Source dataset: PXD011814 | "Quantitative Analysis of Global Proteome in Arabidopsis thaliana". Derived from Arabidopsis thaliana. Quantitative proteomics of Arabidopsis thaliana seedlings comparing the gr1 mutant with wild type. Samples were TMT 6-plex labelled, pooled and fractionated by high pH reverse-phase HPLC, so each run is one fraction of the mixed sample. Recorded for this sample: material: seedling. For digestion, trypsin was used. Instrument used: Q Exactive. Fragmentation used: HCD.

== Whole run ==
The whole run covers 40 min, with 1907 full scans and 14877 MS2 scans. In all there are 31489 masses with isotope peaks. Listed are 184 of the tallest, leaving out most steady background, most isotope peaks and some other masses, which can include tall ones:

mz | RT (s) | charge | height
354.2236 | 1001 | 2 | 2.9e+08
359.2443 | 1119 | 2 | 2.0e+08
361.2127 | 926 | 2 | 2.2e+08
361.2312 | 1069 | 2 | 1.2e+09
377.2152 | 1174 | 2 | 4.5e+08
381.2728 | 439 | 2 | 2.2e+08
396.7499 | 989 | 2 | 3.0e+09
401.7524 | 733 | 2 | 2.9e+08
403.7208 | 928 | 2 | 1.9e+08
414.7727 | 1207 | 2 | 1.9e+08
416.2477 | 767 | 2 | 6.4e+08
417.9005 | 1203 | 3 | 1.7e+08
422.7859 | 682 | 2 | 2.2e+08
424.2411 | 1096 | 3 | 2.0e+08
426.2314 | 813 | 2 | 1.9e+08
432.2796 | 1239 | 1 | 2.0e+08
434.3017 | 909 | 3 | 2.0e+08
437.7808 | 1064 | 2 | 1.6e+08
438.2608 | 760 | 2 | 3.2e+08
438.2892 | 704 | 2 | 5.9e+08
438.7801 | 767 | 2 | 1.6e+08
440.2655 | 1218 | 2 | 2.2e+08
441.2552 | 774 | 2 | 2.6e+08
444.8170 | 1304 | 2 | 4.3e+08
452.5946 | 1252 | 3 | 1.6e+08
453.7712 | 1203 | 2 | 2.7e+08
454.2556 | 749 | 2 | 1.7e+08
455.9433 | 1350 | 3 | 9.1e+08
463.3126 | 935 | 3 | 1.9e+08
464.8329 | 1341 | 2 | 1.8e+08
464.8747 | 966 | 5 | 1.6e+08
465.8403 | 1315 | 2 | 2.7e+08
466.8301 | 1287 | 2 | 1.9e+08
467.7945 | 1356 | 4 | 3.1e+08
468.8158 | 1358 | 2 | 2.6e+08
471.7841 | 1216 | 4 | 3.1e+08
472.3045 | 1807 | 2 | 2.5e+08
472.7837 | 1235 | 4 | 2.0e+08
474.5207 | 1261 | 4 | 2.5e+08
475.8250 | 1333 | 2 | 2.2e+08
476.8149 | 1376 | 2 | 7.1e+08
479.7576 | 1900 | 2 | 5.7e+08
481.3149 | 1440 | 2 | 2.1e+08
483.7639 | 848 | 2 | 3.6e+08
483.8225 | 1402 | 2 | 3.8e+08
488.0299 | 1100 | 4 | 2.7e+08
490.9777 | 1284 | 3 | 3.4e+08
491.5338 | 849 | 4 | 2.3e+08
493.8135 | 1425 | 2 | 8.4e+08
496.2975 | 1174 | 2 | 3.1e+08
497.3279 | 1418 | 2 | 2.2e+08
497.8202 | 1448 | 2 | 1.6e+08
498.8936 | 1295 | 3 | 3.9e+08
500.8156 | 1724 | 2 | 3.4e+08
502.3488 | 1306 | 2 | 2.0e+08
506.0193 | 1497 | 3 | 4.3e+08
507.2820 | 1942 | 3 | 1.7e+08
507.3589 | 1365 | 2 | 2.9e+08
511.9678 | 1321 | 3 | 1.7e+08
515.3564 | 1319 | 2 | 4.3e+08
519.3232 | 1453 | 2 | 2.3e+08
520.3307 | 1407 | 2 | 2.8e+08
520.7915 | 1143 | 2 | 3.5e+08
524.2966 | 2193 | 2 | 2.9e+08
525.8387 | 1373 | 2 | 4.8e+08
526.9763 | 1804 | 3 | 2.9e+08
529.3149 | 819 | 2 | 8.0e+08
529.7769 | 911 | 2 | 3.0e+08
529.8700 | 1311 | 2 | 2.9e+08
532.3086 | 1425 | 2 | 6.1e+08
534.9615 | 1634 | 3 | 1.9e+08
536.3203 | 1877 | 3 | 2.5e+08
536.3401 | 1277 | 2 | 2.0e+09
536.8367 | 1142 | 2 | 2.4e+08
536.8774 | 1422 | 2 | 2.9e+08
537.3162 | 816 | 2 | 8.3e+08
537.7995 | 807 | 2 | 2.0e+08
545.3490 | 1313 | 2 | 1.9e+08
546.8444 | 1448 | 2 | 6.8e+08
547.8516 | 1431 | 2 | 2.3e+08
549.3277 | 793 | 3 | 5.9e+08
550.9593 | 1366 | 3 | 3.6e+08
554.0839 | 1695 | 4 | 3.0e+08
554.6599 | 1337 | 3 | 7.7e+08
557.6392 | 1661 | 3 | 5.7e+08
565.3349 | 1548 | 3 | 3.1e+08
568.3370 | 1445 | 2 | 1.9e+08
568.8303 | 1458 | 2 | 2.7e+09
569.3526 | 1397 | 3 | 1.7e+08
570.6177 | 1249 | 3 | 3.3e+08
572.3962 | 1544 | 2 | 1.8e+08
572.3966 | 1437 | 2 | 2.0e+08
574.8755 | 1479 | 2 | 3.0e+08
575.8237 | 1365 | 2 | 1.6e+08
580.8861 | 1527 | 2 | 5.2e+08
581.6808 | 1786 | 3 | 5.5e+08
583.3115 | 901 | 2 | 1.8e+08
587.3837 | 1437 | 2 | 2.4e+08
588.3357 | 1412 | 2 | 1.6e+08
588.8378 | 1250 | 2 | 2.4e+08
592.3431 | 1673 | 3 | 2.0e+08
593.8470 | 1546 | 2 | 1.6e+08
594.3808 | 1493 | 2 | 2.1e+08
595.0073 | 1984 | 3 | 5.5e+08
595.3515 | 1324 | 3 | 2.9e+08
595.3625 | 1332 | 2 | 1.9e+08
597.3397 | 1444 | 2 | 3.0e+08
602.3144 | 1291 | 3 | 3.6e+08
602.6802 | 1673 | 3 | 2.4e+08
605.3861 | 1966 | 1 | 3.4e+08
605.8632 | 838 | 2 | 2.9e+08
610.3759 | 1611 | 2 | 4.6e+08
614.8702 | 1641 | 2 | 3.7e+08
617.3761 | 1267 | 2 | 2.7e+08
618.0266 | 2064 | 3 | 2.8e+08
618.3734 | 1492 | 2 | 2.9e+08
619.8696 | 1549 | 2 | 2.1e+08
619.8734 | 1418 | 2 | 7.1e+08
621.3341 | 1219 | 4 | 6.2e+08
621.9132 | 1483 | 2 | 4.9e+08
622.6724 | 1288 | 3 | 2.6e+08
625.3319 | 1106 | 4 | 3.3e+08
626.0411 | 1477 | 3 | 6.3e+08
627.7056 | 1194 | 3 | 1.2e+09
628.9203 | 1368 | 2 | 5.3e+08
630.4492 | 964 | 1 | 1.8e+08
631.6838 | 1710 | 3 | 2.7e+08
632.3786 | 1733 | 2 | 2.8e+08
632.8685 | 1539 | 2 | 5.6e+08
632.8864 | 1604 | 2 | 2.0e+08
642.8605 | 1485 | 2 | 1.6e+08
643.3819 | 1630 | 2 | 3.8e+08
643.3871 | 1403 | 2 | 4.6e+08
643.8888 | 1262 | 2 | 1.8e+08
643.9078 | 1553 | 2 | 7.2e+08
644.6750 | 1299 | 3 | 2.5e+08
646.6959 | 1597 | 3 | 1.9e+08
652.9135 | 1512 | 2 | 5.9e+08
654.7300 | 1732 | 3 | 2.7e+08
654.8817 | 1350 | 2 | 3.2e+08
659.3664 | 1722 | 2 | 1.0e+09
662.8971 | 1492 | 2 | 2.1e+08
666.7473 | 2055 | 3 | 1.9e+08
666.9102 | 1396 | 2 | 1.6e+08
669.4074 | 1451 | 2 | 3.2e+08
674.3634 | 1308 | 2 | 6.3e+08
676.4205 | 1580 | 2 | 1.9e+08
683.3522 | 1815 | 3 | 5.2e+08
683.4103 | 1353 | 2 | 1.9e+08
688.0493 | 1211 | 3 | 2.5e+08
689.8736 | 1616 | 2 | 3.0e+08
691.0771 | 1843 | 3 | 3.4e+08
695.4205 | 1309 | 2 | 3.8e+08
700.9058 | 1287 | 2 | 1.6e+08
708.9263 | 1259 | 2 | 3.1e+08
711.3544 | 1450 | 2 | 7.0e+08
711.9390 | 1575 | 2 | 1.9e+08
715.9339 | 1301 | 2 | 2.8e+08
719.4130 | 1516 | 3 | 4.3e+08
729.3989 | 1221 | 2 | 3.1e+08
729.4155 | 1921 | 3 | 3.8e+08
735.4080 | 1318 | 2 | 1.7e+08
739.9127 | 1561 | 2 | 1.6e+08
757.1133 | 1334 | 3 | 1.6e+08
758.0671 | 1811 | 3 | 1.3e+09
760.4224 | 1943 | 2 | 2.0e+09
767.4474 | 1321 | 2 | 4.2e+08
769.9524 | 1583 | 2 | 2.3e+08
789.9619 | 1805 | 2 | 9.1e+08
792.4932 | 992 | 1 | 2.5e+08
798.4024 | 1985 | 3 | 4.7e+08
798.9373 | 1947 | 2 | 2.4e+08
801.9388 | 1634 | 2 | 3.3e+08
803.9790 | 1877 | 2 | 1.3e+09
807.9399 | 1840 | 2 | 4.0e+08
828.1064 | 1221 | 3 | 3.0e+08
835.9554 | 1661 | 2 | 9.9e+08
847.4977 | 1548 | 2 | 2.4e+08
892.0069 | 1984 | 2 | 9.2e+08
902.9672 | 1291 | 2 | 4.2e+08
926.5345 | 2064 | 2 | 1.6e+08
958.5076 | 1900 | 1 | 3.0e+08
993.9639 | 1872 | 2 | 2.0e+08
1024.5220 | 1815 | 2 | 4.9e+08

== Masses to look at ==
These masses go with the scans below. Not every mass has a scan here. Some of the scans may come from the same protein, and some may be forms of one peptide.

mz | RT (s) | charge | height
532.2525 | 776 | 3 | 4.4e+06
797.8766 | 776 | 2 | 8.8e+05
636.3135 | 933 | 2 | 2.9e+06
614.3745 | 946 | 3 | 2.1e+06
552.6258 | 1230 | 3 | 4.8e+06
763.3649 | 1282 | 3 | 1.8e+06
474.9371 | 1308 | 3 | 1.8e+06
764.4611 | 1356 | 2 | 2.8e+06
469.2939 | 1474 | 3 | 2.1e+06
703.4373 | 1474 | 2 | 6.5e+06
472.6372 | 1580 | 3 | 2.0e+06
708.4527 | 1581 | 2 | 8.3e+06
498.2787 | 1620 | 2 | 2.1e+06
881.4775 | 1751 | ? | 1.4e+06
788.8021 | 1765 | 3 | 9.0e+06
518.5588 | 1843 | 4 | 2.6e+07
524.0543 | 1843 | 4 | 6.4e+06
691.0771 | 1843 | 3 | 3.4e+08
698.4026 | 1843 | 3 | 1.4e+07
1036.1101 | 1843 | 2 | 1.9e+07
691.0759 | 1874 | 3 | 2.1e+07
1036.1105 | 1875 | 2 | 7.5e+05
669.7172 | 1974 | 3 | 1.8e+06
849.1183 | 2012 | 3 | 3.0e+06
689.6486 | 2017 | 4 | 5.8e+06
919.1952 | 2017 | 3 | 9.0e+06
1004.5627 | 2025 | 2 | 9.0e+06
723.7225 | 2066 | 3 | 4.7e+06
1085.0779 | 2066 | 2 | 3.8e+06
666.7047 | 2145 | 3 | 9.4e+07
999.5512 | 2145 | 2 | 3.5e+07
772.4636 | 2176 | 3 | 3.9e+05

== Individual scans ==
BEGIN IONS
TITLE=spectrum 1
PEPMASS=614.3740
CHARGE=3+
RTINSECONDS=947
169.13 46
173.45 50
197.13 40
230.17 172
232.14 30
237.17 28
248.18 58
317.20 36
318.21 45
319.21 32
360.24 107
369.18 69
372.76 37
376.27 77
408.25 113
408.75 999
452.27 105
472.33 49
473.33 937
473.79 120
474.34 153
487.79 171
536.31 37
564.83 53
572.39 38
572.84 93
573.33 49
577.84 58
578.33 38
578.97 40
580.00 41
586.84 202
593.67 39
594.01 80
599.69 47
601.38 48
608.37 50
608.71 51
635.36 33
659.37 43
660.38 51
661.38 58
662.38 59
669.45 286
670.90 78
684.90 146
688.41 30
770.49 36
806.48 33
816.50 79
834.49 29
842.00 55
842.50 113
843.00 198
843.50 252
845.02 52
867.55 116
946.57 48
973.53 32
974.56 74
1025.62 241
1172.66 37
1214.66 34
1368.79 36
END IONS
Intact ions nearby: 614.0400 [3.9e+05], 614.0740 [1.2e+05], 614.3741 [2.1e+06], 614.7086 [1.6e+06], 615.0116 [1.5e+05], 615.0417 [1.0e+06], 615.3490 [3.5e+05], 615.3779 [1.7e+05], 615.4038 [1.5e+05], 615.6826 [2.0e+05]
Leading candidate: (tmt)-GGK(tmt)N(deam)SAPTPVPK(tmt)
Confidence: 0.99
Other candidates: n/a
Peak annotations: 169.13: int(PV-CO); 197.13: int(PV); 230.17: tag ion; 237.17: y2++; 376.27: y1; 408.75: b4++; 452.27: b5++; 473.33: y2; 487.79: b6++; 536.31: b7++; 572.39: y3; 577.84: b8-H2O++; 578.33: b8-NH3++; 586.84: b8++; 608.37: p-H2O+++; 635.36: b9++; 669.45: y4; 684.90: b10++; 770.49: y5; 816.50: b4; 867.55: y6; 946.57: a6; 974.56: b6; 1025.62: y8; 1172.66: b8; 1368.79: b10

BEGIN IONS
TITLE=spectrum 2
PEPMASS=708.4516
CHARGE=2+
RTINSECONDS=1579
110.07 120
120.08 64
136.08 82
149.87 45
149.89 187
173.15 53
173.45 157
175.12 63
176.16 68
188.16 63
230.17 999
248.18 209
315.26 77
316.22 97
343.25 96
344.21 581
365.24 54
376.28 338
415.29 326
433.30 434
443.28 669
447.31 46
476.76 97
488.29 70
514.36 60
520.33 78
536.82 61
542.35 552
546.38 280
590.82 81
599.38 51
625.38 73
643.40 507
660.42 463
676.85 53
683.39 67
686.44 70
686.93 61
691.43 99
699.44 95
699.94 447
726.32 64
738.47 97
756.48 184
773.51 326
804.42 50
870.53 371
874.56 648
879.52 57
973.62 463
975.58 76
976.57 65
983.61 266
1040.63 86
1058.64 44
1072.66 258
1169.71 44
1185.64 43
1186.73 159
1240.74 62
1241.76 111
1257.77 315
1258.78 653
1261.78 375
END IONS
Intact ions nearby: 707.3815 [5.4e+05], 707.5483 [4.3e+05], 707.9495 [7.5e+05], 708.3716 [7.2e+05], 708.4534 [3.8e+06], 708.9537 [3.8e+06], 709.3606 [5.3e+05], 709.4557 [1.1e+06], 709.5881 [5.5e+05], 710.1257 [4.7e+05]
Leading candidate: (tmt)-NVVTLNLGK(tmt)
Confidence: 0.99
Other candidates: n/a
Peak annotations: 230.17: tag ion; 316.22: a1; 344.21: b1; 376.28: y1; 415.29: a2; 433.30: y2; 443.28: b2; 514.36: a3; 542.35: b3; 546.38: y3; 625.38: b4-H2O; 643.40: b4; 660.42: y4; 699.44: p-H2O++; 699.94: p-NH3++; 738.47: b5-H2O; 756.48: b5; 773.51: y5; 870.53: b6; 874.56: y6; 973.62: y7; 983.61: b7; 1040.63: b8

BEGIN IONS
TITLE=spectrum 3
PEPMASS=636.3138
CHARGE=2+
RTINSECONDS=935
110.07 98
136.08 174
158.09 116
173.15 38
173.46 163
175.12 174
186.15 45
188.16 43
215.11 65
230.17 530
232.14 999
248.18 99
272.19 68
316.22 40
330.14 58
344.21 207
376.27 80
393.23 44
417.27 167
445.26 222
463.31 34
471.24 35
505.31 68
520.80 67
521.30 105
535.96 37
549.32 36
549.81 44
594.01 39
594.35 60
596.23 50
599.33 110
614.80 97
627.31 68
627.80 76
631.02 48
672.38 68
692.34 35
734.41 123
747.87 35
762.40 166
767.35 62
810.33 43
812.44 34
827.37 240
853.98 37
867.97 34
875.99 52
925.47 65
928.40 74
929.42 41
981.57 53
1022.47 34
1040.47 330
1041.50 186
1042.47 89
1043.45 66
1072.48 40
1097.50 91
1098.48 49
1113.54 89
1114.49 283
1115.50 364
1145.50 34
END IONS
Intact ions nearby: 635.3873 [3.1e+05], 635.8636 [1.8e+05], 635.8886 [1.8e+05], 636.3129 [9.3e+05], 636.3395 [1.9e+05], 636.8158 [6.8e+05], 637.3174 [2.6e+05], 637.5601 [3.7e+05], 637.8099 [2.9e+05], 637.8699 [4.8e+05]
Leading candidate: (tmt)-NTPGYYDGR
Confidence: 0.99
Other candidates: n/a
Peak annotations: 136.08: imm(Y); 158.09: y1-NH3; 175.12: y1; 215.11: y2-NH3; 230.17: tag ion; 232.14: y2; 316.22: a1; 330.14: y3-NH3; 344.21: b1; 417.27: a2; 445.26: b2; 596.23: int(PGYYD); 599.33: b4; 627.31: p-H2O++; 627.80: p-NH3++; 762.40: b5; 810.33: y7-NH3; 827.37: y7; 925.47: b6; 928.40: y8; 1022.47: b7-H2O; 1040.47: b7; 1097.50: b8

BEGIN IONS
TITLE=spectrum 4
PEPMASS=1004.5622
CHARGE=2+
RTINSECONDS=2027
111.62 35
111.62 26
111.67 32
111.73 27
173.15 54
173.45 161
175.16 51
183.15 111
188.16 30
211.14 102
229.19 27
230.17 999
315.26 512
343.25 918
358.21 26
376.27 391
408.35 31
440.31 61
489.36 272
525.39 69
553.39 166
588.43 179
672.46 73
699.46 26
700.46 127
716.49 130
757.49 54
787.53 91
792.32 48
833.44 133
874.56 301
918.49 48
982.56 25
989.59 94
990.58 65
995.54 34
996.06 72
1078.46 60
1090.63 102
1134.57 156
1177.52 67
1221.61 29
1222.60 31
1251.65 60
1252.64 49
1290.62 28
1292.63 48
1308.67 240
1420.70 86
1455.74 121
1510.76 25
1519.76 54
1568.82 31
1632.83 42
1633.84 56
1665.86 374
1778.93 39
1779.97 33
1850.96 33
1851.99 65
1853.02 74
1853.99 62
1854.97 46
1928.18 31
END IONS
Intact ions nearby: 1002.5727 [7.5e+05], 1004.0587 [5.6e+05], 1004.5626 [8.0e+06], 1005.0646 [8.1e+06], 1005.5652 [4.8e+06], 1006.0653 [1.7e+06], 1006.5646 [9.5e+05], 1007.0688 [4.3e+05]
Leading candidate: not identified

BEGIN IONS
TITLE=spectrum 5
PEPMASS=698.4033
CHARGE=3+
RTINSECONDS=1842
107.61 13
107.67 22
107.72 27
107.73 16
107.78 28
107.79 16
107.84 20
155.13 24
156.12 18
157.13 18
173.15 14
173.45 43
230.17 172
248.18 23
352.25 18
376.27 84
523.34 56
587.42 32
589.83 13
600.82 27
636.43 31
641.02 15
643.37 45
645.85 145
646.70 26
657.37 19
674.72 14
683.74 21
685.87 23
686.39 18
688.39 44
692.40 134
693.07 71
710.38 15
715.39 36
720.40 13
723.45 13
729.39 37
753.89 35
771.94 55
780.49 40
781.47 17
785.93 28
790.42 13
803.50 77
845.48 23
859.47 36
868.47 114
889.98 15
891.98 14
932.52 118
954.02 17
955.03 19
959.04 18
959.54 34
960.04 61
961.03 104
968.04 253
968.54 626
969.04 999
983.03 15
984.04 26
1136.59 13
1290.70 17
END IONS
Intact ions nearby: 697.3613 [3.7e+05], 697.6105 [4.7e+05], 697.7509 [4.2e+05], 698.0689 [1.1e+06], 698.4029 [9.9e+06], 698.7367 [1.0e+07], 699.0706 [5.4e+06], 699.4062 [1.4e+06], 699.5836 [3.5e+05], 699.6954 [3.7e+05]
Leading candidate: unassigned

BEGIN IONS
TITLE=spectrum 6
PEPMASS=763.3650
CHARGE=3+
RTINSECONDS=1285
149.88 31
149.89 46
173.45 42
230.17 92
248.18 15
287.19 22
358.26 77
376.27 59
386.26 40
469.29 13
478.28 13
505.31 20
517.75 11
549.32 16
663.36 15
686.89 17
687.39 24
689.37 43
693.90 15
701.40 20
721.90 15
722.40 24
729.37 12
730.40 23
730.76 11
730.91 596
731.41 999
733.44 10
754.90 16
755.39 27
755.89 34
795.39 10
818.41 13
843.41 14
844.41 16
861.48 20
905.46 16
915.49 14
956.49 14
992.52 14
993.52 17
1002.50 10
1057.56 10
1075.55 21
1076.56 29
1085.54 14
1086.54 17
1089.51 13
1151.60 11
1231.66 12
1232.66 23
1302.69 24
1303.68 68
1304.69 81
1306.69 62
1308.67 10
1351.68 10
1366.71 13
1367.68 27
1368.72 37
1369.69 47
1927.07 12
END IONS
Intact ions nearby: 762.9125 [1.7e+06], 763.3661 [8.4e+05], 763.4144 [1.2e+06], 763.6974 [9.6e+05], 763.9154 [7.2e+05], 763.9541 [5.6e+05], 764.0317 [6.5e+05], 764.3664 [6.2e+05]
Leading candidate: (tmt)-FTANQNETSTM(ox)EPAAFQR
Confidence: 0.90
Other candidates: n/a
Peak annotations: 230.17: tag ion; 478.28: b2; 549.32: b3; 663.36: b4; 689.37: y6; 818.41: y7; 905.46: b6

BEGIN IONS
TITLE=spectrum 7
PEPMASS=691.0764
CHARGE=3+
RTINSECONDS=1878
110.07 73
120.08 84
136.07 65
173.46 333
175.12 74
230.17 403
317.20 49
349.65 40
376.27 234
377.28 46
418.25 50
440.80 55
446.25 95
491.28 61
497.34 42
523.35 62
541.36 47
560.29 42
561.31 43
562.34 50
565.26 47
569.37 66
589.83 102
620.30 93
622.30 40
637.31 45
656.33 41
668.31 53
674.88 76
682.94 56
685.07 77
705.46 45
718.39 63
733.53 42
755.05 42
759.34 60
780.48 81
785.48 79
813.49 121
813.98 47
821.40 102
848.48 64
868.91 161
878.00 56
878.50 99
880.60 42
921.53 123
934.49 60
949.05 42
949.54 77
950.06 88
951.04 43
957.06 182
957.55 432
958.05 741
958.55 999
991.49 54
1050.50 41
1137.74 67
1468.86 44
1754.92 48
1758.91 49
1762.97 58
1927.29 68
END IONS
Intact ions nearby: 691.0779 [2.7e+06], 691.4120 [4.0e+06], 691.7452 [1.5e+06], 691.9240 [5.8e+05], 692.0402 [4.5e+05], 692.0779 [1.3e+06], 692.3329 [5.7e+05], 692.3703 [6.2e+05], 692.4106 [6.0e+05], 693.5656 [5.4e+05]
Leading candidate: (tmt)-SEGGFGGLGSLFK(tmt)K(tmt)
Confidence: 0.99
Other candidates: n/a
Peak annotations: 120.08: imm(F); 230.17: tag ion; 317.20: b1; 376.27: y1; 418.25: a2; 440.80: y3++; 446.25: b2; 497.34: y4++; 560.29: b4; 569.37: y6++; 682.94: y9++; 685.07: p-H2O+++; 733.53: y2; 813.49: y12++; 821.40: b7; 848.48: b13++; 878.00: y13++; 878.50: y13++ 13C; 880.60: y3; 934.49: b8; 991.49: b9; 1137.74: y6

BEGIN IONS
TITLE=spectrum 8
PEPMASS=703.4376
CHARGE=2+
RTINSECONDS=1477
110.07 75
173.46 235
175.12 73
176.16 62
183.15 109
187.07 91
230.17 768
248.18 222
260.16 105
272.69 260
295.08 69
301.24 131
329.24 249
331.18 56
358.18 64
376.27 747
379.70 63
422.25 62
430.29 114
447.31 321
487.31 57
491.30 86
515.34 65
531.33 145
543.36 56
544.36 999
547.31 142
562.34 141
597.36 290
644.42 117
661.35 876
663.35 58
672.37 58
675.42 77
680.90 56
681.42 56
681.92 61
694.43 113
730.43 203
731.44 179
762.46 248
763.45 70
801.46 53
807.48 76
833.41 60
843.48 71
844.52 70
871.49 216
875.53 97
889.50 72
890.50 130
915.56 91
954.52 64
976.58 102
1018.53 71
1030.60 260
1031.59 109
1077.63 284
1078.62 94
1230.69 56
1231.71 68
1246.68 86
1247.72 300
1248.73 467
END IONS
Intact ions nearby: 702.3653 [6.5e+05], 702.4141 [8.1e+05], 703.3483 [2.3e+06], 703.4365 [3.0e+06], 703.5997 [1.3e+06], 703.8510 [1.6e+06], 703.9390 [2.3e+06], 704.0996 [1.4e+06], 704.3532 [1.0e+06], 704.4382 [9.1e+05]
Leading candidate: (tmt)-VTTISLADK(tmt)
Confidence: 0.99
Other candidates: n/a
Peak annotations: 230.17: tag ion; 301.24: a1; 329.24: b1; 376.27: y1; 430.29: b2; 491.30: y2; 531.33: b3; 562.34: y3; 644.42: b4; 675.42: y4; 694.43: p-H2O++; 731.44: b5; 762.46: y5; 844.52: b6; 875.53: y6; 915.56: b7; 976.58: y7; 1030.60: b8; 1077.63: y8

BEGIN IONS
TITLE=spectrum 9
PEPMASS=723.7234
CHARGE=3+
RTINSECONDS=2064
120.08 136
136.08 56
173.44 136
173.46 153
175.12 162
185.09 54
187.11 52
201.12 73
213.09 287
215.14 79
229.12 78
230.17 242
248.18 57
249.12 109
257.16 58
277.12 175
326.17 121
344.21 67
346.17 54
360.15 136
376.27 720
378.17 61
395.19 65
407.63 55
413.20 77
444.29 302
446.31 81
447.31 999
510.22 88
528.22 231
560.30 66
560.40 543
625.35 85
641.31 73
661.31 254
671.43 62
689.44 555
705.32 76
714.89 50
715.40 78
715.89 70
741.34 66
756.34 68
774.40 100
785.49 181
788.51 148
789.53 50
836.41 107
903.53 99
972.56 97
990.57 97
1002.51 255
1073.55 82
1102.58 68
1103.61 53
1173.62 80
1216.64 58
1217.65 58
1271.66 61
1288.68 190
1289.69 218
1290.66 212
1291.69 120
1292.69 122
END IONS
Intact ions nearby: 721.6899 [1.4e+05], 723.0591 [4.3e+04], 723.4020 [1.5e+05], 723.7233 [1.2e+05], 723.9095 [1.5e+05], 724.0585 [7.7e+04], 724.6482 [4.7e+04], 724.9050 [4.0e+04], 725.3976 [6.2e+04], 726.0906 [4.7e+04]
Leading candidate: FETLSYLPDLSDVELAK(tmt)
Confidence: 0.99
Other candidates: n/a
Peak annotations: 120.08: imm(F); 136.08: imm(Y); 185.09: int(PD-CO); 201.12: int(LS); 213.09: int(PD); 215.14: int(TL); 229.12: int(DL); 230.17: tag ion; 249.12: a2; 277.12: b2; 326.17: int(LPD); 360.15: b3-H2O; 376.27: y1; 378.17: b3; 413.20: int(PDLS); 447.31: y2; 560.40: y3; 671.43: y4-H2O; 689.44: y4; 741.34: b6; 788.51: y5; 836.41: b7-H2O; 903.53: y6; 972.56: y7-H2O; 990.57: y7

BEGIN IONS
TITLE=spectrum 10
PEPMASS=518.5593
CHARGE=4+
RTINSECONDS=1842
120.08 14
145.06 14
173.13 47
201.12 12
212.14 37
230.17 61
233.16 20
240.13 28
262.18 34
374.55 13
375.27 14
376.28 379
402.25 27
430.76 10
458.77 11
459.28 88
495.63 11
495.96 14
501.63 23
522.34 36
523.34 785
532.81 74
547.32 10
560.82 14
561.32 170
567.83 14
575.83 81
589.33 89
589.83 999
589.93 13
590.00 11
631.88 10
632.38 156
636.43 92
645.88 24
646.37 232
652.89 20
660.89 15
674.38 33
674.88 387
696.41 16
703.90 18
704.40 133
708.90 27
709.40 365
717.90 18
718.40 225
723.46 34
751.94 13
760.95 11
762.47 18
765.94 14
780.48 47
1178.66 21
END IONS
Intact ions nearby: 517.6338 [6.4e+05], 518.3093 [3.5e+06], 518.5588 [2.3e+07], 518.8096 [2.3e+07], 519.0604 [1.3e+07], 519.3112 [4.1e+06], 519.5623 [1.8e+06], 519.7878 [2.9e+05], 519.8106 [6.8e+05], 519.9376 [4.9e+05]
Leading candidate: (tmt)-K(tmt)SEGGFGGLGSLFK(tmt)
Confidence: 0.99
Other candidates: n/a
Peak annotations: 120.08: imm(F); 145.06: int(GS); 173.13: int(SL-CO); 201.12: int(SL); 230.17: tag ion; 262.18: y2++; 376.28: y1; 402.25: b3++; 430.76: b4++; 459.28: b5++; 523.34: y2; 532.81: b6++; 561.32: b7++; 589.83: b8++; 636.43: y3; 646.37: b9++; 674.88: b10++; 709.40: b11-H2O++; 718.40: b11++; 723.46: y4; 762.47: y5-H2O; 765.94: b12-H2O++; 780.48: y5; 1178.66: b8

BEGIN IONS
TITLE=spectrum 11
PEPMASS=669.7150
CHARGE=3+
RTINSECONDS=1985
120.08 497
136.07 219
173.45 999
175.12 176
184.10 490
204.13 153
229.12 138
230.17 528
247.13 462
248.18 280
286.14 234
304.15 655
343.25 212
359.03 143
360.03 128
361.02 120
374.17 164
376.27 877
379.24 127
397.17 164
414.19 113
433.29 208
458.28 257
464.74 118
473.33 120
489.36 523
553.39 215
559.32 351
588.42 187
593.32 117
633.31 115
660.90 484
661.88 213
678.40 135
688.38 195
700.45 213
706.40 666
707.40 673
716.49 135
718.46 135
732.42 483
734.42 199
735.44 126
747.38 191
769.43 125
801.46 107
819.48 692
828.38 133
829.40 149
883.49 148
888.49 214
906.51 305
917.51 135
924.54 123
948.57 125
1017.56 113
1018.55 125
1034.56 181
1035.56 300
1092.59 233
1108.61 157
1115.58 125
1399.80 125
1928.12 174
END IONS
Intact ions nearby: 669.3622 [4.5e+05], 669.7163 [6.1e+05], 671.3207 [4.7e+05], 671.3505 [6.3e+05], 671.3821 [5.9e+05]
Leading candidate: (tmt)-LPLFGC(cam)TDSAQVLK(tmt)
Confidence: 0.99
Other candidates: n/a
Peak annotations: 120.08: imm(F); 230.17: tag ion; 343.25: b1; 376.27: y1; 489.36: y2; 553.39: b3; 588.42: y3; 700.45: b4; 716.49: y4; 917.51: b6; 1018.55: b7; 1115.58: b8-H2O

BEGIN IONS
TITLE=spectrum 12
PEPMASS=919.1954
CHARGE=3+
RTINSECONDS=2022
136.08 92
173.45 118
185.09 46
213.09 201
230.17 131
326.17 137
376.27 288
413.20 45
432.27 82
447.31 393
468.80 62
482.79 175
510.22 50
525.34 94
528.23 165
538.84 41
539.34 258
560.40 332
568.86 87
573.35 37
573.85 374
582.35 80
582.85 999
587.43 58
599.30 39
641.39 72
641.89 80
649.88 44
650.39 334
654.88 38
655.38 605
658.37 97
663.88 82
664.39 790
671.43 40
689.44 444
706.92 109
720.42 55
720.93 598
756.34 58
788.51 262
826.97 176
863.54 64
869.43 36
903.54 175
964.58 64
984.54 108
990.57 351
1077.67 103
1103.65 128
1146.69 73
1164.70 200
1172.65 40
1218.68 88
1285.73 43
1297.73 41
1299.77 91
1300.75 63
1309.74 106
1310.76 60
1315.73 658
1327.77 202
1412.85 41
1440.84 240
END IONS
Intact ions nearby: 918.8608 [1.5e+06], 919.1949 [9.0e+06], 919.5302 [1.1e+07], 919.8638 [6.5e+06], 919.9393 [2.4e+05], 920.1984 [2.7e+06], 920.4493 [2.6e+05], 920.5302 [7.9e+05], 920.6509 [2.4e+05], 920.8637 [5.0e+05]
Compared with scan 9, this peptide measures about 586.42 Da heavier. The peaks in common include scan 9's y1, y2, y3, y4, y5, y6 and y7. Shifted by that mass: scan 9's b2 to 863.54 (b3 here), b3 to 964.58 (b4 here), b6 to 1327.77 (b7 here).
Leading candidate: (tmt)-K(tmt)FETLSYLPDLSDVELAK(tmt)
Confidence: 0.99
Other candidates: n/a
Peak annotations: 136.08: imm(Y); 185.09: int(PD-CO); 213.09: int(PD); 230.17: tag ion; 326.17: int(LPD); 376.27: y1; 413.20: int(PDLS); 432.27: b3++; 447.31: y2; 482.79: b4++; 528.23: int(PDLSD); 539.34: b5++; 560.40: y3; 573.85: b6-H2O++; 582.85: b6++; 587.43: b1; 655.38: b7-H2O++; 658.37: y10++; 664.39: b7++; 671.43: y4-H2O; 689.44: y4; 720.93: b8++; 788.51: y5; 826.97: b10++; 863.54: b3; 903.54: y6; 964.58: b4; 984.54: b13++; 990.57: y7; 1077.67: b5; 1103.65: y8; 1146.69: b6-H2O; 1164.70: b6; 1218.68: y9; 1297.73: y10-H2O; 1299.77: a7; 1309.74: b7-H2O; 1315.73: y10; 1327.77: b7; 1412.85: a8; 1440.84: b8

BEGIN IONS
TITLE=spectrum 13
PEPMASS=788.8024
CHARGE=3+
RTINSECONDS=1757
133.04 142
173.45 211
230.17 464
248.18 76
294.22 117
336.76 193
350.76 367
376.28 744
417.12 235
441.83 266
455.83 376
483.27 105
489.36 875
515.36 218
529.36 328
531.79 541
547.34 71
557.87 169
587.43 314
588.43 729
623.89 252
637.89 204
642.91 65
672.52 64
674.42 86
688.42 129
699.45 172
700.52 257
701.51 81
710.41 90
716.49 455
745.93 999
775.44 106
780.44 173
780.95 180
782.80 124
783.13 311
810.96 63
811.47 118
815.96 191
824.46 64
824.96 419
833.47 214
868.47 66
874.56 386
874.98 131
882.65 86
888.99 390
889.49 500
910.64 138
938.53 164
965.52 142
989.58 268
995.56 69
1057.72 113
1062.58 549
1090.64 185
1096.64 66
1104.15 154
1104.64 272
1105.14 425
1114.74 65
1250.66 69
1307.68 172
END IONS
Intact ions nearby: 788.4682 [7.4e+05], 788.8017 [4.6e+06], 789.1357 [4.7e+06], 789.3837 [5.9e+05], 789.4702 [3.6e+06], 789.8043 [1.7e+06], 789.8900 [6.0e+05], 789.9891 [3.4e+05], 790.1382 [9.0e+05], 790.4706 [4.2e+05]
Relative to scan 11, the neutral mass is about 357.26 Da heavier. Shared peaks include scan 11's y1, y2, y3 and y4. Shifted by that mass: scan 11's b1 to 700.52 (b2 here), b3 to 910.64 (b4 here), b4 to 1057.72 (b5 here).
Leading candidate: (tmt)-K(tmt)LPLFGC(cam)TDSAQVLK(tmt)
Confidence: 0.99
Other candidates: n/a
Peak annotations: 133.04: imm(C(cam)); 230.17: tag ion; 294.22: b1++; 350.76: b2++; 376.28: y1; 455.83: b4++; 489.36: y2; 529.36: b5++; 557.87: b6++; 587.43: b1; 588.43: y3; 637.89: b7++; 672.52: a2; 688.42: b8++; 699.45: y4-NH3; 700.52: b2; 716.49: y4; 745.93: b9++; 780.44: b10-H2O++; 780.95: b10-H2O++ 13C; 782.80: p-H2O+++; 783.13: p-NH3+++; 815.96: b11-H2O++; 824.96: b11++; 874.56: y6; 882.65: a4; 888.99: b12++; 889.49: y14++; 910.64: b4; 938.53: b13++; 989.58: y7; 1057.72: b5; 1090.64: y8; 1114.74: b6; 1250.66: y9; 1307.68: y10

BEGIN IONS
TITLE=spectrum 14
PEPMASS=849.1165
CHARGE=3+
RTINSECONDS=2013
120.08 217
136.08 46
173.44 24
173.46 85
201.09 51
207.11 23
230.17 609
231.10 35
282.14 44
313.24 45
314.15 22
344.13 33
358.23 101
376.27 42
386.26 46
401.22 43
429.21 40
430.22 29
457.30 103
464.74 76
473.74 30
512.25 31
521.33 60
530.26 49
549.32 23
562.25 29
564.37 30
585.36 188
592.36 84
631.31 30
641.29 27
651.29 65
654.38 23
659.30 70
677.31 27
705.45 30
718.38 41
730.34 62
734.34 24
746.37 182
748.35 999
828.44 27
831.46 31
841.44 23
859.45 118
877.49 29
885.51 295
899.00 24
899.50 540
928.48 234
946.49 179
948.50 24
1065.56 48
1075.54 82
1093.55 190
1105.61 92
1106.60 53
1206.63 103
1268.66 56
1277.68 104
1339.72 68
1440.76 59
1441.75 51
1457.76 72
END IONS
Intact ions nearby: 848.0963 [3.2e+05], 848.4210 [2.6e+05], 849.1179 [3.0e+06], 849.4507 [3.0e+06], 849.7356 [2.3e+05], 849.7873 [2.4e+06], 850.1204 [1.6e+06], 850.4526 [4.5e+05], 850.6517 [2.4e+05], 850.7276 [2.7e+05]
Leading candidate: (tmt)-QVQ(deam)C(cam)ISFIAYK(tmt)PPSFTEA
Confidence: 0.95
Other candidates: n/a
Peak annotations: 120.08: imm(F); 136.08: imm(Y); 201.09: y2-H2O; 230.17: tag ion; 231.10: int(TE); 282.14: int(PPS); 358.23: b1; 429.21: int(PPSF); 457.30: b2; 521.33: int(YK(tmt)); 562.25: int(PSFTE); 592.36: int(AYK(tmt)); 651.29: y6; 659.30: int(PPSFTE); 705.45: int(IAYK(tmt)); 718.38: y11-NH3++; 730.34: y7-H2O; 746.37: b4; 748.35: y7; 831.46: a5; 841.44: b5-H2O; 859.45: b5; 899.50: b11++; 928.48: b6-H2O; 946.49: b6; 1065.56: a7; 1075.54: b7-H2O; 1093.55: b7; 1105.61: y8; 1206.63: b8; 1268.66: y9; 1277.68: b9; 1339.72: y10; 1440.76: b10

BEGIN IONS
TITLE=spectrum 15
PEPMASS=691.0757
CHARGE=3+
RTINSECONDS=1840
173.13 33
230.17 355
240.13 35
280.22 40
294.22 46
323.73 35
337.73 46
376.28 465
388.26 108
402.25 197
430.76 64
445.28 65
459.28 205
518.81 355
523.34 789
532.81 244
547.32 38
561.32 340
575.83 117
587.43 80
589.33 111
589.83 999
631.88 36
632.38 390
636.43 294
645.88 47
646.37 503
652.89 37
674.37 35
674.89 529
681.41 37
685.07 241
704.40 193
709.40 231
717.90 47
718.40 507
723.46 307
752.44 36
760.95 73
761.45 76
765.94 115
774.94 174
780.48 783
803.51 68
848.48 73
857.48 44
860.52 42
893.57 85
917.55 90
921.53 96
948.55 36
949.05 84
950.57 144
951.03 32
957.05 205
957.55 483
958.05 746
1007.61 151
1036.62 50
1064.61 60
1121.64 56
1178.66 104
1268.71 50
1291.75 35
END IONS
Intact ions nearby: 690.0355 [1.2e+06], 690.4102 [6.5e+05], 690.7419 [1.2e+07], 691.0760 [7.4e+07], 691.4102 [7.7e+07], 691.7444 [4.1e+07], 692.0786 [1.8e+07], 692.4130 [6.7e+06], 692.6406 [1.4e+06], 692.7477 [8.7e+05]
Same neutral mass as scan 10, at another charge and at about the same time. Recurring here: that scan's b9++, b10++, b11++, y1, y2, y3, y4 and y5.
Leading candidate: (tmt)-K(tmt)SEGGFGGLGSLFK(tmt)
Confidence: 0.99
Other candidates: n/a
Peak annotations: 230.17: tag ion; 294.22: b1++; 337.73: b2++; 376.28: y1; 402.25: b3++; 430.76: b4++; 459.28: b5++; 523.34: y2; 532.81: b6++; 561.32: b7++; 587.43: b1; 589.83: b8++; 636.43: y3; 646.37: b9++; 674.89: b10++; 685.07: p-H2O+++; 709.40: b11-H2O++; 718.40: b11++; 723.46: y4; 765.94: b12-H2O++; 774.94: b12++; 780.48: y5; 803.51: b3; 848.48: b13++; 860.52: b4; 893.57: y6; 917.55: b5; 1007.61: y8; 1036.62: a6; 1064.61: b6; 1121.64: b7; 1178.66: b8; 1268.71: y11; 1291.75: b9

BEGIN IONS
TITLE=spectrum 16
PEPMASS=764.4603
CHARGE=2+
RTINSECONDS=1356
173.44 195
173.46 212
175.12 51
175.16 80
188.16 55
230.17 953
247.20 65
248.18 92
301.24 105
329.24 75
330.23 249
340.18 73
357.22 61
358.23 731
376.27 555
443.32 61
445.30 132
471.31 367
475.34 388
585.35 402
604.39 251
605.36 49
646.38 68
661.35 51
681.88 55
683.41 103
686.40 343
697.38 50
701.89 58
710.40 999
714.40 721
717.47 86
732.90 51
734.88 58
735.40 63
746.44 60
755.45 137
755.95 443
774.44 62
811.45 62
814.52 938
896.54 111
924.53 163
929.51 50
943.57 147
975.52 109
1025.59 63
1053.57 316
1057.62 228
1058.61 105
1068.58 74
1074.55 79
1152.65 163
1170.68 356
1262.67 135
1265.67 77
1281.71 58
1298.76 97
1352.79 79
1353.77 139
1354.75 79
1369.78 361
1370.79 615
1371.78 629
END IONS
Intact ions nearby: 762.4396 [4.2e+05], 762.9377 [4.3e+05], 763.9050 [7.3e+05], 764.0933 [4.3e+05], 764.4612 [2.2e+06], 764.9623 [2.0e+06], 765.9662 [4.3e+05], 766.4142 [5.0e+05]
Leading candidate: (tmt)-QLNEPIEVK(tmt)
Confidence: 0.99
Other candidates: n/a
Peak annotations: 230.17: tag ion; 330.23: a1; 340.18: int(EPI); 358.23: b1; 376.27: y1; 443.32: a2; 471.31: b2; 475.34: y2; 585.35: b3; 604.39: y3; 686.40: a4; 714.40: b4; 717.47: y4; 755.45: p-H2O++; 755.95: p-NH3++; 811.45: b5; 814.52: y5; 896.54: a6; 924.53: b6; 943.57: y6; 1025.59: a7; 1053.57: b7; 1152.65: b8; 1170.68: y8

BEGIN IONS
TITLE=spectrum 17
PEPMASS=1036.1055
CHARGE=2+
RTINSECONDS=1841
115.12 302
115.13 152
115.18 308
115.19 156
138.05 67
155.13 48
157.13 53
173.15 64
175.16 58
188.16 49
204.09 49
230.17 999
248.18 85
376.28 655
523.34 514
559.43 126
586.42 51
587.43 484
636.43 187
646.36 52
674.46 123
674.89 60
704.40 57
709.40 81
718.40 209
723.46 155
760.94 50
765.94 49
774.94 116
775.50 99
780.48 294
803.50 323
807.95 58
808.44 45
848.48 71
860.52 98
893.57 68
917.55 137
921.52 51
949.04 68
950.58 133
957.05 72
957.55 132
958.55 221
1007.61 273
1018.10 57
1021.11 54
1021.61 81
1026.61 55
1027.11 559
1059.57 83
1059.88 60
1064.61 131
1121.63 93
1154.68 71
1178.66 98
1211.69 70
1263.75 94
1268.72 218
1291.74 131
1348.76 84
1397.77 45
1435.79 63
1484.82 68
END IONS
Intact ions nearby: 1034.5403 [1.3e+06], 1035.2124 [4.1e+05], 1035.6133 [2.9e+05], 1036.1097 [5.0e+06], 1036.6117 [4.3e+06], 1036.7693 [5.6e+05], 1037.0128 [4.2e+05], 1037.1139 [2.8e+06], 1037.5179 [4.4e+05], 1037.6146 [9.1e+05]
The same neutral mass as scan 15, in a different charge state and at about the same time. Shared peaks include that scan's y1, y2, y3, y4, y5, y6, y8 and y11.
Leading candidate: (tmt)-K(tmt)SEGGFGGLGSLFK(tmt)
Confidence: 0.99
Other candidates: n/a
Peak annotations: 230.17: tag ion; 376.28: y1; 523.34: y2; 559.43: a1; 587.43: b1; 636.43: y3; 674.46: b2; 674.89: b10++; 709.40: b11-H2O++; 718.40: b11++; 723.46: y4; 765.94: b12-H2O++; 774.94: b12++; 780.48: y5; 803.50: b3; 848.48: b13++; 860.52: b4; 893.57: y6; 917.55: b5; 950.58: y7; 1007.61: y8; 1027.11: p-H2O++; 1064.61: b6; 1121.63: b7; 1154.68: y9; 1178.66: b8; 1211.69: y10; 1263.75: a9; 1268.72: y11; 1291.74: b9; 1348.76: b10; 1397.77: y12; 1435.79: b11

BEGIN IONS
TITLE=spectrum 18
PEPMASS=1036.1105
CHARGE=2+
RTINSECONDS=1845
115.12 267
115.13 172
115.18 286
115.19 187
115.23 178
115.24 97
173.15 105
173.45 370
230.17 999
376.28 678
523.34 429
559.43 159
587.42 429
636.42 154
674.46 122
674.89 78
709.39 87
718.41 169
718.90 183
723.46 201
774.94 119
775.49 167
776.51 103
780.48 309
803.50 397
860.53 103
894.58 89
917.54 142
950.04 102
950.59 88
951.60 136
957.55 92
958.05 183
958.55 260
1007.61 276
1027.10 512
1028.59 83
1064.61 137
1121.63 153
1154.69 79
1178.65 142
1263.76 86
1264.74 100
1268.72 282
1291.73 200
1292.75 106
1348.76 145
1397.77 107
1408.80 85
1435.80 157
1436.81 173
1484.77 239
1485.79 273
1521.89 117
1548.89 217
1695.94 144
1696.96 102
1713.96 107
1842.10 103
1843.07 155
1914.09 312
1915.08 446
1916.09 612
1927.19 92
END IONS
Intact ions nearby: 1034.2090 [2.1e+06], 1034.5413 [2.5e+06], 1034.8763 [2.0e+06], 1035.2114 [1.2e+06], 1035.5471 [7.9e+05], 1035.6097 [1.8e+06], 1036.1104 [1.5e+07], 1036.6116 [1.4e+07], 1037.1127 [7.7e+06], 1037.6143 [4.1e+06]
Same neutral mass as scan 15, at another charge and at about the same time. The peaks in common include that scan's b12++, y1, y2, y3, y4, y5, y8 and y11.
Leading candidate: (tmt)-K(tmt)SEGGFGGLGSLFK(tmt)
Confidence: 0.99
Other candidates: n/a
Peak annotations: 230.17: tag ion; 376.28: y1; 523.34: y2; 559.43: a1; 587.42: b1; 636.42: y3; 674.46: b2; 674.89: b10++; 709.39: b11-H2O++; 718.41: b11++; 723.46: y4; 774.94: b12++; 780.48: y5; 803.50: b3; 860.53: b4; 917.54: b5; 950.59: y7; 1007.61: y8; 1027.10: p-H2O++; 1064.61: b6; 1121.63: b7; 1154.69: y9; 1178.65: b8; 1268.72: y11; 1291.73: b9; 1348.76: b10; 1397.77: y12; 1435.80: b11; 1436.81: b11 13C; 1484.77: y13; 1548.89: b12; 1695.94: b13

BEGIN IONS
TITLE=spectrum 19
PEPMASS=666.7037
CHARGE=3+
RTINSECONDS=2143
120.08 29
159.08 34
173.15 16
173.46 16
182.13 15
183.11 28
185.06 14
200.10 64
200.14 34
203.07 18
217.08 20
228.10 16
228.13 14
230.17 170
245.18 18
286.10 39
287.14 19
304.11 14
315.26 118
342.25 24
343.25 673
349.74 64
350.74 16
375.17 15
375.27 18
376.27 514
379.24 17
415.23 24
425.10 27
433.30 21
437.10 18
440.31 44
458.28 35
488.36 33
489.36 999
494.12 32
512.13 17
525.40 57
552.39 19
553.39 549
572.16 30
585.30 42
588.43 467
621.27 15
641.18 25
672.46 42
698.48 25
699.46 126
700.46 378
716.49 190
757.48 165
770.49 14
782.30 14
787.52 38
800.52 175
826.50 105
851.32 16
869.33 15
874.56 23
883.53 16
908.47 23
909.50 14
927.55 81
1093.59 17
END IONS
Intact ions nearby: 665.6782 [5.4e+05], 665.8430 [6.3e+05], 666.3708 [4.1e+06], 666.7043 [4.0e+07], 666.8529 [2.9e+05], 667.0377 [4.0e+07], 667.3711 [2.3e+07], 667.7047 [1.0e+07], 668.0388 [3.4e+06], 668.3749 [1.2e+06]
Relative to scan 11, the neutral mass is about 9.03 Da lighter. Recurring here: that scan's b1, b3, b4, y1, y2, y3 and y4. Moved by the same mass: that scan's b6 to 908.47.
Leading candidate: (tmt)-LPLFGC(triox)TDSAQVLK(tmt)
Confidence: 0.90
Other candidates: n/a
Peak annotations: 120.08: imm(F); 159.08: int(SA); 185.06: int(DS-H2O); 200.10: int(AQ); 200.14: int(QV-CO); 203.07: int(DS); 217.08: int(TD); 228.13: int(QV); 230.17: tag ion; 245.18: y2++; 286.10: int(TDS-H2O); 287.14: int(SAQ); 304.11: int(TDS); 315.26: a1; 343.25: b1; 376.27: y1; 415.23: int(PLFG); 425.10: int(GC(triox)TD); 440.31: b2; 489.36: y2; 525.40: a3; 553.39: b3; 588.43: y3; 672.46: a4; 698.48: y4-H2O; 699.46: y4-NH3; 700.46: b4; 716.49: y4; 757.48: b5; 770.49: y5-NH3; 787.52: y5; 874.56: y6; 908.47: b6

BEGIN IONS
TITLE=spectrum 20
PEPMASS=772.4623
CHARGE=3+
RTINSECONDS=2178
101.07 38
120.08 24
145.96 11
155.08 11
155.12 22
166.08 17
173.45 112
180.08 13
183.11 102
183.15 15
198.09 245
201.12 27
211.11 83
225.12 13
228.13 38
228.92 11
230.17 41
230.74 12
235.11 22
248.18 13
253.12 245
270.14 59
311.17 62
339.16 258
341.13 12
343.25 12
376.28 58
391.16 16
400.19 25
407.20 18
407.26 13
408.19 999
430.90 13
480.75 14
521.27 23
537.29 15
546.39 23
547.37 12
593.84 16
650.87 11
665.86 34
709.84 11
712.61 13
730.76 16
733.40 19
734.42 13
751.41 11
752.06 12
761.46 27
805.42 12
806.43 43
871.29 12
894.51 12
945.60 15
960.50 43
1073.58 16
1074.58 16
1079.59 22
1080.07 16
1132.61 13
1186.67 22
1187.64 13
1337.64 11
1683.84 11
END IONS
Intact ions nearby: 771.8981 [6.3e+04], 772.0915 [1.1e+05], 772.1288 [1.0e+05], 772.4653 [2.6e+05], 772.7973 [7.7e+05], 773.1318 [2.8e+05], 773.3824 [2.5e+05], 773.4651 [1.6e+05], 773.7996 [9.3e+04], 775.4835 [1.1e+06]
Leading candidate: (tmt)-LYNADPGLLIALANTGIK(tmt)
Confidence: 0.90
Other candidates: n/a
Peak annotations: 230.17: tag ion; 343.25: b1; 376.28: y1; 546.39: y3; 806.43: b5; 945.60: y7; 960.50: b7; 1073.58: b8; 1074.58: b8 13C; 1186.67: b9

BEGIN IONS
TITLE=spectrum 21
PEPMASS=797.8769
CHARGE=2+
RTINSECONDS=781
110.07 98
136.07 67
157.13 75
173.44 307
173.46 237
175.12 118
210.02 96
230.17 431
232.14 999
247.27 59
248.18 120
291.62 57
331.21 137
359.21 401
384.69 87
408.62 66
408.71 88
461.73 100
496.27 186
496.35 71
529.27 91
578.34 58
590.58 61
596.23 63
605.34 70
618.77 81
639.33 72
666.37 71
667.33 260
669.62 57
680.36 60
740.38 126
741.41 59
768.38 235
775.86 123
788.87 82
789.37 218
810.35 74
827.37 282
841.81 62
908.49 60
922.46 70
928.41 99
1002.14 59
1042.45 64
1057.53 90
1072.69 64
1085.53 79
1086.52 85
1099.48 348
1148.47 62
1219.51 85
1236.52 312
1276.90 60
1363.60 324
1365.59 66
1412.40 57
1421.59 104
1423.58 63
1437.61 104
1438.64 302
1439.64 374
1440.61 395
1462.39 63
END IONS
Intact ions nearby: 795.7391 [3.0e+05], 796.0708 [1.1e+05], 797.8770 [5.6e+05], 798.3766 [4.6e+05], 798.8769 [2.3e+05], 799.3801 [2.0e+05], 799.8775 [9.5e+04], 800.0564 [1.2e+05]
Relative to scan 3, this peptide measures about 323.13 Da heavier. Recurring here: scan 3's y1, y2, y7 and y8. Moved by the same mass: that scan's b1 to 667.33 (b4 here), b2 to 768.38 (b5 here), b4 to 922.46 (b7 here), b5 to 1085.53 (b8 here), b7 to 1363.60 (b10 here).
Leading candidate: (tmt)-EHGNTPGYYDGR
Confidence: 0.99
Other candidates: n/a
Peak annotations: 110.07: imm(H); 136.07: imm(Y); 175.12: y1; 230.17: tag ion; 232.14: y2; 331.21: a1; 359.21: b1; 461.73: b7++; 496.27: b2; 596.23: int(PGYYD); 618.77: y11++; 667.33: b4; 740.38: a5; 768.38: b5; 788.87: p-H2O++; 789.37: p-NH3++; 810.35: y7-NH3; 827.37: y7; 922.46: b7; 928.41: y8; 1042.45: y9; 1085.53: b8; 1086.52: b8 13C; 1099.48: y10; 1219.51: y11-NH3; 1236.52: y11; 1363.60: b10

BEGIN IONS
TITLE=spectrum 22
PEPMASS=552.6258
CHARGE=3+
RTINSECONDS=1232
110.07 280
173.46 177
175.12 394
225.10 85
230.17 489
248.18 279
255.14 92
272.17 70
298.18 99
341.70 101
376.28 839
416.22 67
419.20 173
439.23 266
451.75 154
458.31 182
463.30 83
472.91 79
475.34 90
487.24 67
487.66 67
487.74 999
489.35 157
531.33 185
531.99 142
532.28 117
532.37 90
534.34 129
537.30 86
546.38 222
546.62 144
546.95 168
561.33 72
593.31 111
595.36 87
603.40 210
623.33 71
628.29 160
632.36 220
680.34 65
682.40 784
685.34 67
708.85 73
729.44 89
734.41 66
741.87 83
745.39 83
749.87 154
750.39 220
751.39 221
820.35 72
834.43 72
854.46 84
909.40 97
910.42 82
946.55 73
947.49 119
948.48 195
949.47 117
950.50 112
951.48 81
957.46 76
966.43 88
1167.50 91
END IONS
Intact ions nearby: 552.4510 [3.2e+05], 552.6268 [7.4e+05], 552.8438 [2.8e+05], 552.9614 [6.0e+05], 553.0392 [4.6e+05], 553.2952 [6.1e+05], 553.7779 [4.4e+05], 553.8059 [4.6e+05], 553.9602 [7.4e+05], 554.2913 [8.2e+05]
Leading candidate: (tmt)-FSESGGDGSGGIK(tmt)
Confidence: 0.99
Other candidates: n/a
Peak annotations: 230.17: tag ion; 376.28: y1; 451.75: y8-NH3++; 489.35: y2; 532.28: y10++; 546.38: y3; 546.62: p-H2O+++; 546.95: p-NH3+++; 593.31: b3; 603.40: y4; 680.34: b4; 729.44: y6-H2O; 909.40: b7; 966.43: b8; 1167.50: b11

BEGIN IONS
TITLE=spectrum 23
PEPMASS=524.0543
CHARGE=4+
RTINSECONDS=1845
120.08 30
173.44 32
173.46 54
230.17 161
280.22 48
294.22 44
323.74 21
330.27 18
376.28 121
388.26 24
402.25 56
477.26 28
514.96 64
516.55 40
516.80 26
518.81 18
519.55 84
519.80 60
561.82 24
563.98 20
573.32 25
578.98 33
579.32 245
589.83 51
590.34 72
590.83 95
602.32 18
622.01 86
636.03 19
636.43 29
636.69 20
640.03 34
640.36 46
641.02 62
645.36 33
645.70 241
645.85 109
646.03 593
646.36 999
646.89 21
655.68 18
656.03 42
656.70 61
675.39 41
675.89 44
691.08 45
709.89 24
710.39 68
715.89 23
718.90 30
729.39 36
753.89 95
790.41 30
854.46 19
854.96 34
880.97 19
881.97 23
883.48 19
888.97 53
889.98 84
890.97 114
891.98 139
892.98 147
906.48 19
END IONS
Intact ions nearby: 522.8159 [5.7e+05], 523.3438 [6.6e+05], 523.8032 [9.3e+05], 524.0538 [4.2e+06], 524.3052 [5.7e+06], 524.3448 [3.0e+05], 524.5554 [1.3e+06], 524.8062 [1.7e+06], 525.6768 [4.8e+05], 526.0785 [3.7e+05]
Leading candidate: no confident match

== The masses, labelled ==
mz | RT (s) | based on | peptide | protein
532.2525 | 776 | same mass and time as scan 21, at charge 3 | (tmt)-EHGNTPGYYDGR | RBCS-2B (or a close relative)
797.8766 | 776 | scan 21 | (tmt)-EHGNTPGYYDGR | RBCS-2B (or a close relative)
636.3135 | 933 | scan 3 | (tmt)-NTPGYYDGR | RBCS-2B (or a close relative)
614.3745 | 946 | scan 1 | (tmt)-GGK(tmt)N(deam)SAPTPVPK(tmt) | F13I12.120
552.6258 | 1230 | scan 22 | (tmt)-FSESGGDGSGGIK(tmt) | PEX14
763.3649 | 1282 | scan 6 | (tmt)-FTANQNETSTM(ox)EPAAFQR | PEX14
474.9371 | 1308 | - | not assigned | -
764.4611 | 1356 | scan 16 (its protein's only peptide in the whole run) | (tmt)-QLNEPIEVK(tmt) | PDE338 (rests on one peptide)
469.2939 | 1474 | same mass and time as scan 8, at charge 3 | (tmt)-VTTISLADK(tmt) | TMK4
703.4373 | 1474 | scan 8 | (tmt)-VTTISLADK(tmt) | TMK4
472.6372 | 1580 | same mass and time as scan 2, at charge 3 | (tmt)-NVVTLNLGK(tmt) | TMK4
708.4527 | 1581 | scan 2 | (tmt)-NVVTLNLGK(tmt) | TMK4
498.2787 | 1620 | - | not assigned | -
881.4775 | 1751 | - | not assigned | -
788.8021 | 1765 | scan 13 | (tmt)-K(tmt)LPLFGC(cam)TDSAQVLK(tmt) | RBCS-2B (or a close relative)
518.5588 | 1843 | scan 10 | (tmt)-K(tmt)SEGGFGGLGSLFK(tmt) | F13I12.120
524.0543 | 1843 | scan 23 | not assigned | -
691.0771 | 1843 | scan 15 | (tmt)-K(tmt)SEGGFGGLGSLFK(tmt) | F13I12.120
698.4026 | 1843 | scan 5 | not assigned | -
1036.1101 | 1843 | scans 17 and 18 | (tmt)-K(tmt)SEGGFGGLGSLFK(tmt) | F13I12.120
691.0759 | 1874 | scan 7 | (tmt)-SEGGFGGLGSLFK(tmt)K(tmt) | F13I12.120
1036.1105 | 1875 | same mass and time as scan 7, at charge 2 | (tmt)-SEGGFGGLGSLFK(tmt)K(tmt) | F13I12.120
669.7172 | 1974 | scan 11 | (tmt)-LPLFGC(cam)TDSAQVLK(tmt) | RBCS-2B (or a close relative)
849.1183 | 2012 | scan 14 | (tmt)-QVQ(deam)C(cam)ISFIAYK(tmt)PPSFTEA | RBCS-2B (or a close relative)
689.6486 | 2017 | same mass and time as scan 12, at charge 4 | (tmt)-K(tmt)FETLSYLPDLSDVELAK(tmt) | RBCS-2B (or a close relative)
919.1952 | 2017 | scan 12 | (tmt)-K(tmt)FETLSYLPDLSDVELAK(tmt) | RBCS-2B (or a close relative)
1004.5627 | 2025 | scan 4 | not assigned | -
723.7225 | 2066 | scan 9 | FETLSYLPDLSDVELAK(tmt) | RBCS-2B (or a close relative)
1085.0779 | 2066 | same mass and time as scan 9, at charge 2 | FETLSYLPDLSDVELAK(tmt) | RBCS-2B (or a close relative)
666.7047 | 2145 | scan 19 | (tmt)-LPLFGC(triox)TDSAQVLK(tmt) | RBCS-2B (or a close relative)
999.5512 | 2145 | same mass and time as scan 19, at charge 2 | (tmt)-LPLFGC(triox)TDSAQVLK(tmt) | RBCS-2B (or a close relative)
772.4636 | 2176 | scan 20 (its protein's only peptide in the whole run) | (tmt)-LYNADPGLLIALANTGIK(tmt) | At1g66250 (rests on one peptide)

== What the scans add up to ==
- Scans 1, 7, 10, 15, 17 and 18: 3 peptides of Thylakoid soluble phosphoprotein (F13I12.120, Q9SD66). These scans cover residues 74-100 of its 100 residues.
- Scans 2 and 8: 2 peptides of Receptor-like kinase TMK4 (TMK4, Q9LK43). These scans cover residues 63-71 and 362-370 of its 928 residues.
- Scans 3, 9, 11, 12, 13, 14, 19 and 21: 7 peptides of Ribulose bisphosphate carboxylase small subunit 2B, chloroplastic (RBCS-2B, P10797). These scans cover residues 66-83, 109-120, 126-140 and 164-181 of its 181 residues. Each could also come from a close relative.
- Scans 6 and 22: 2 peptides of Peroxisomal membrane protein PEX14 (PEX14, Q9FXT6). These scans cover residues 407-424 and 477-489 of its 507 residues.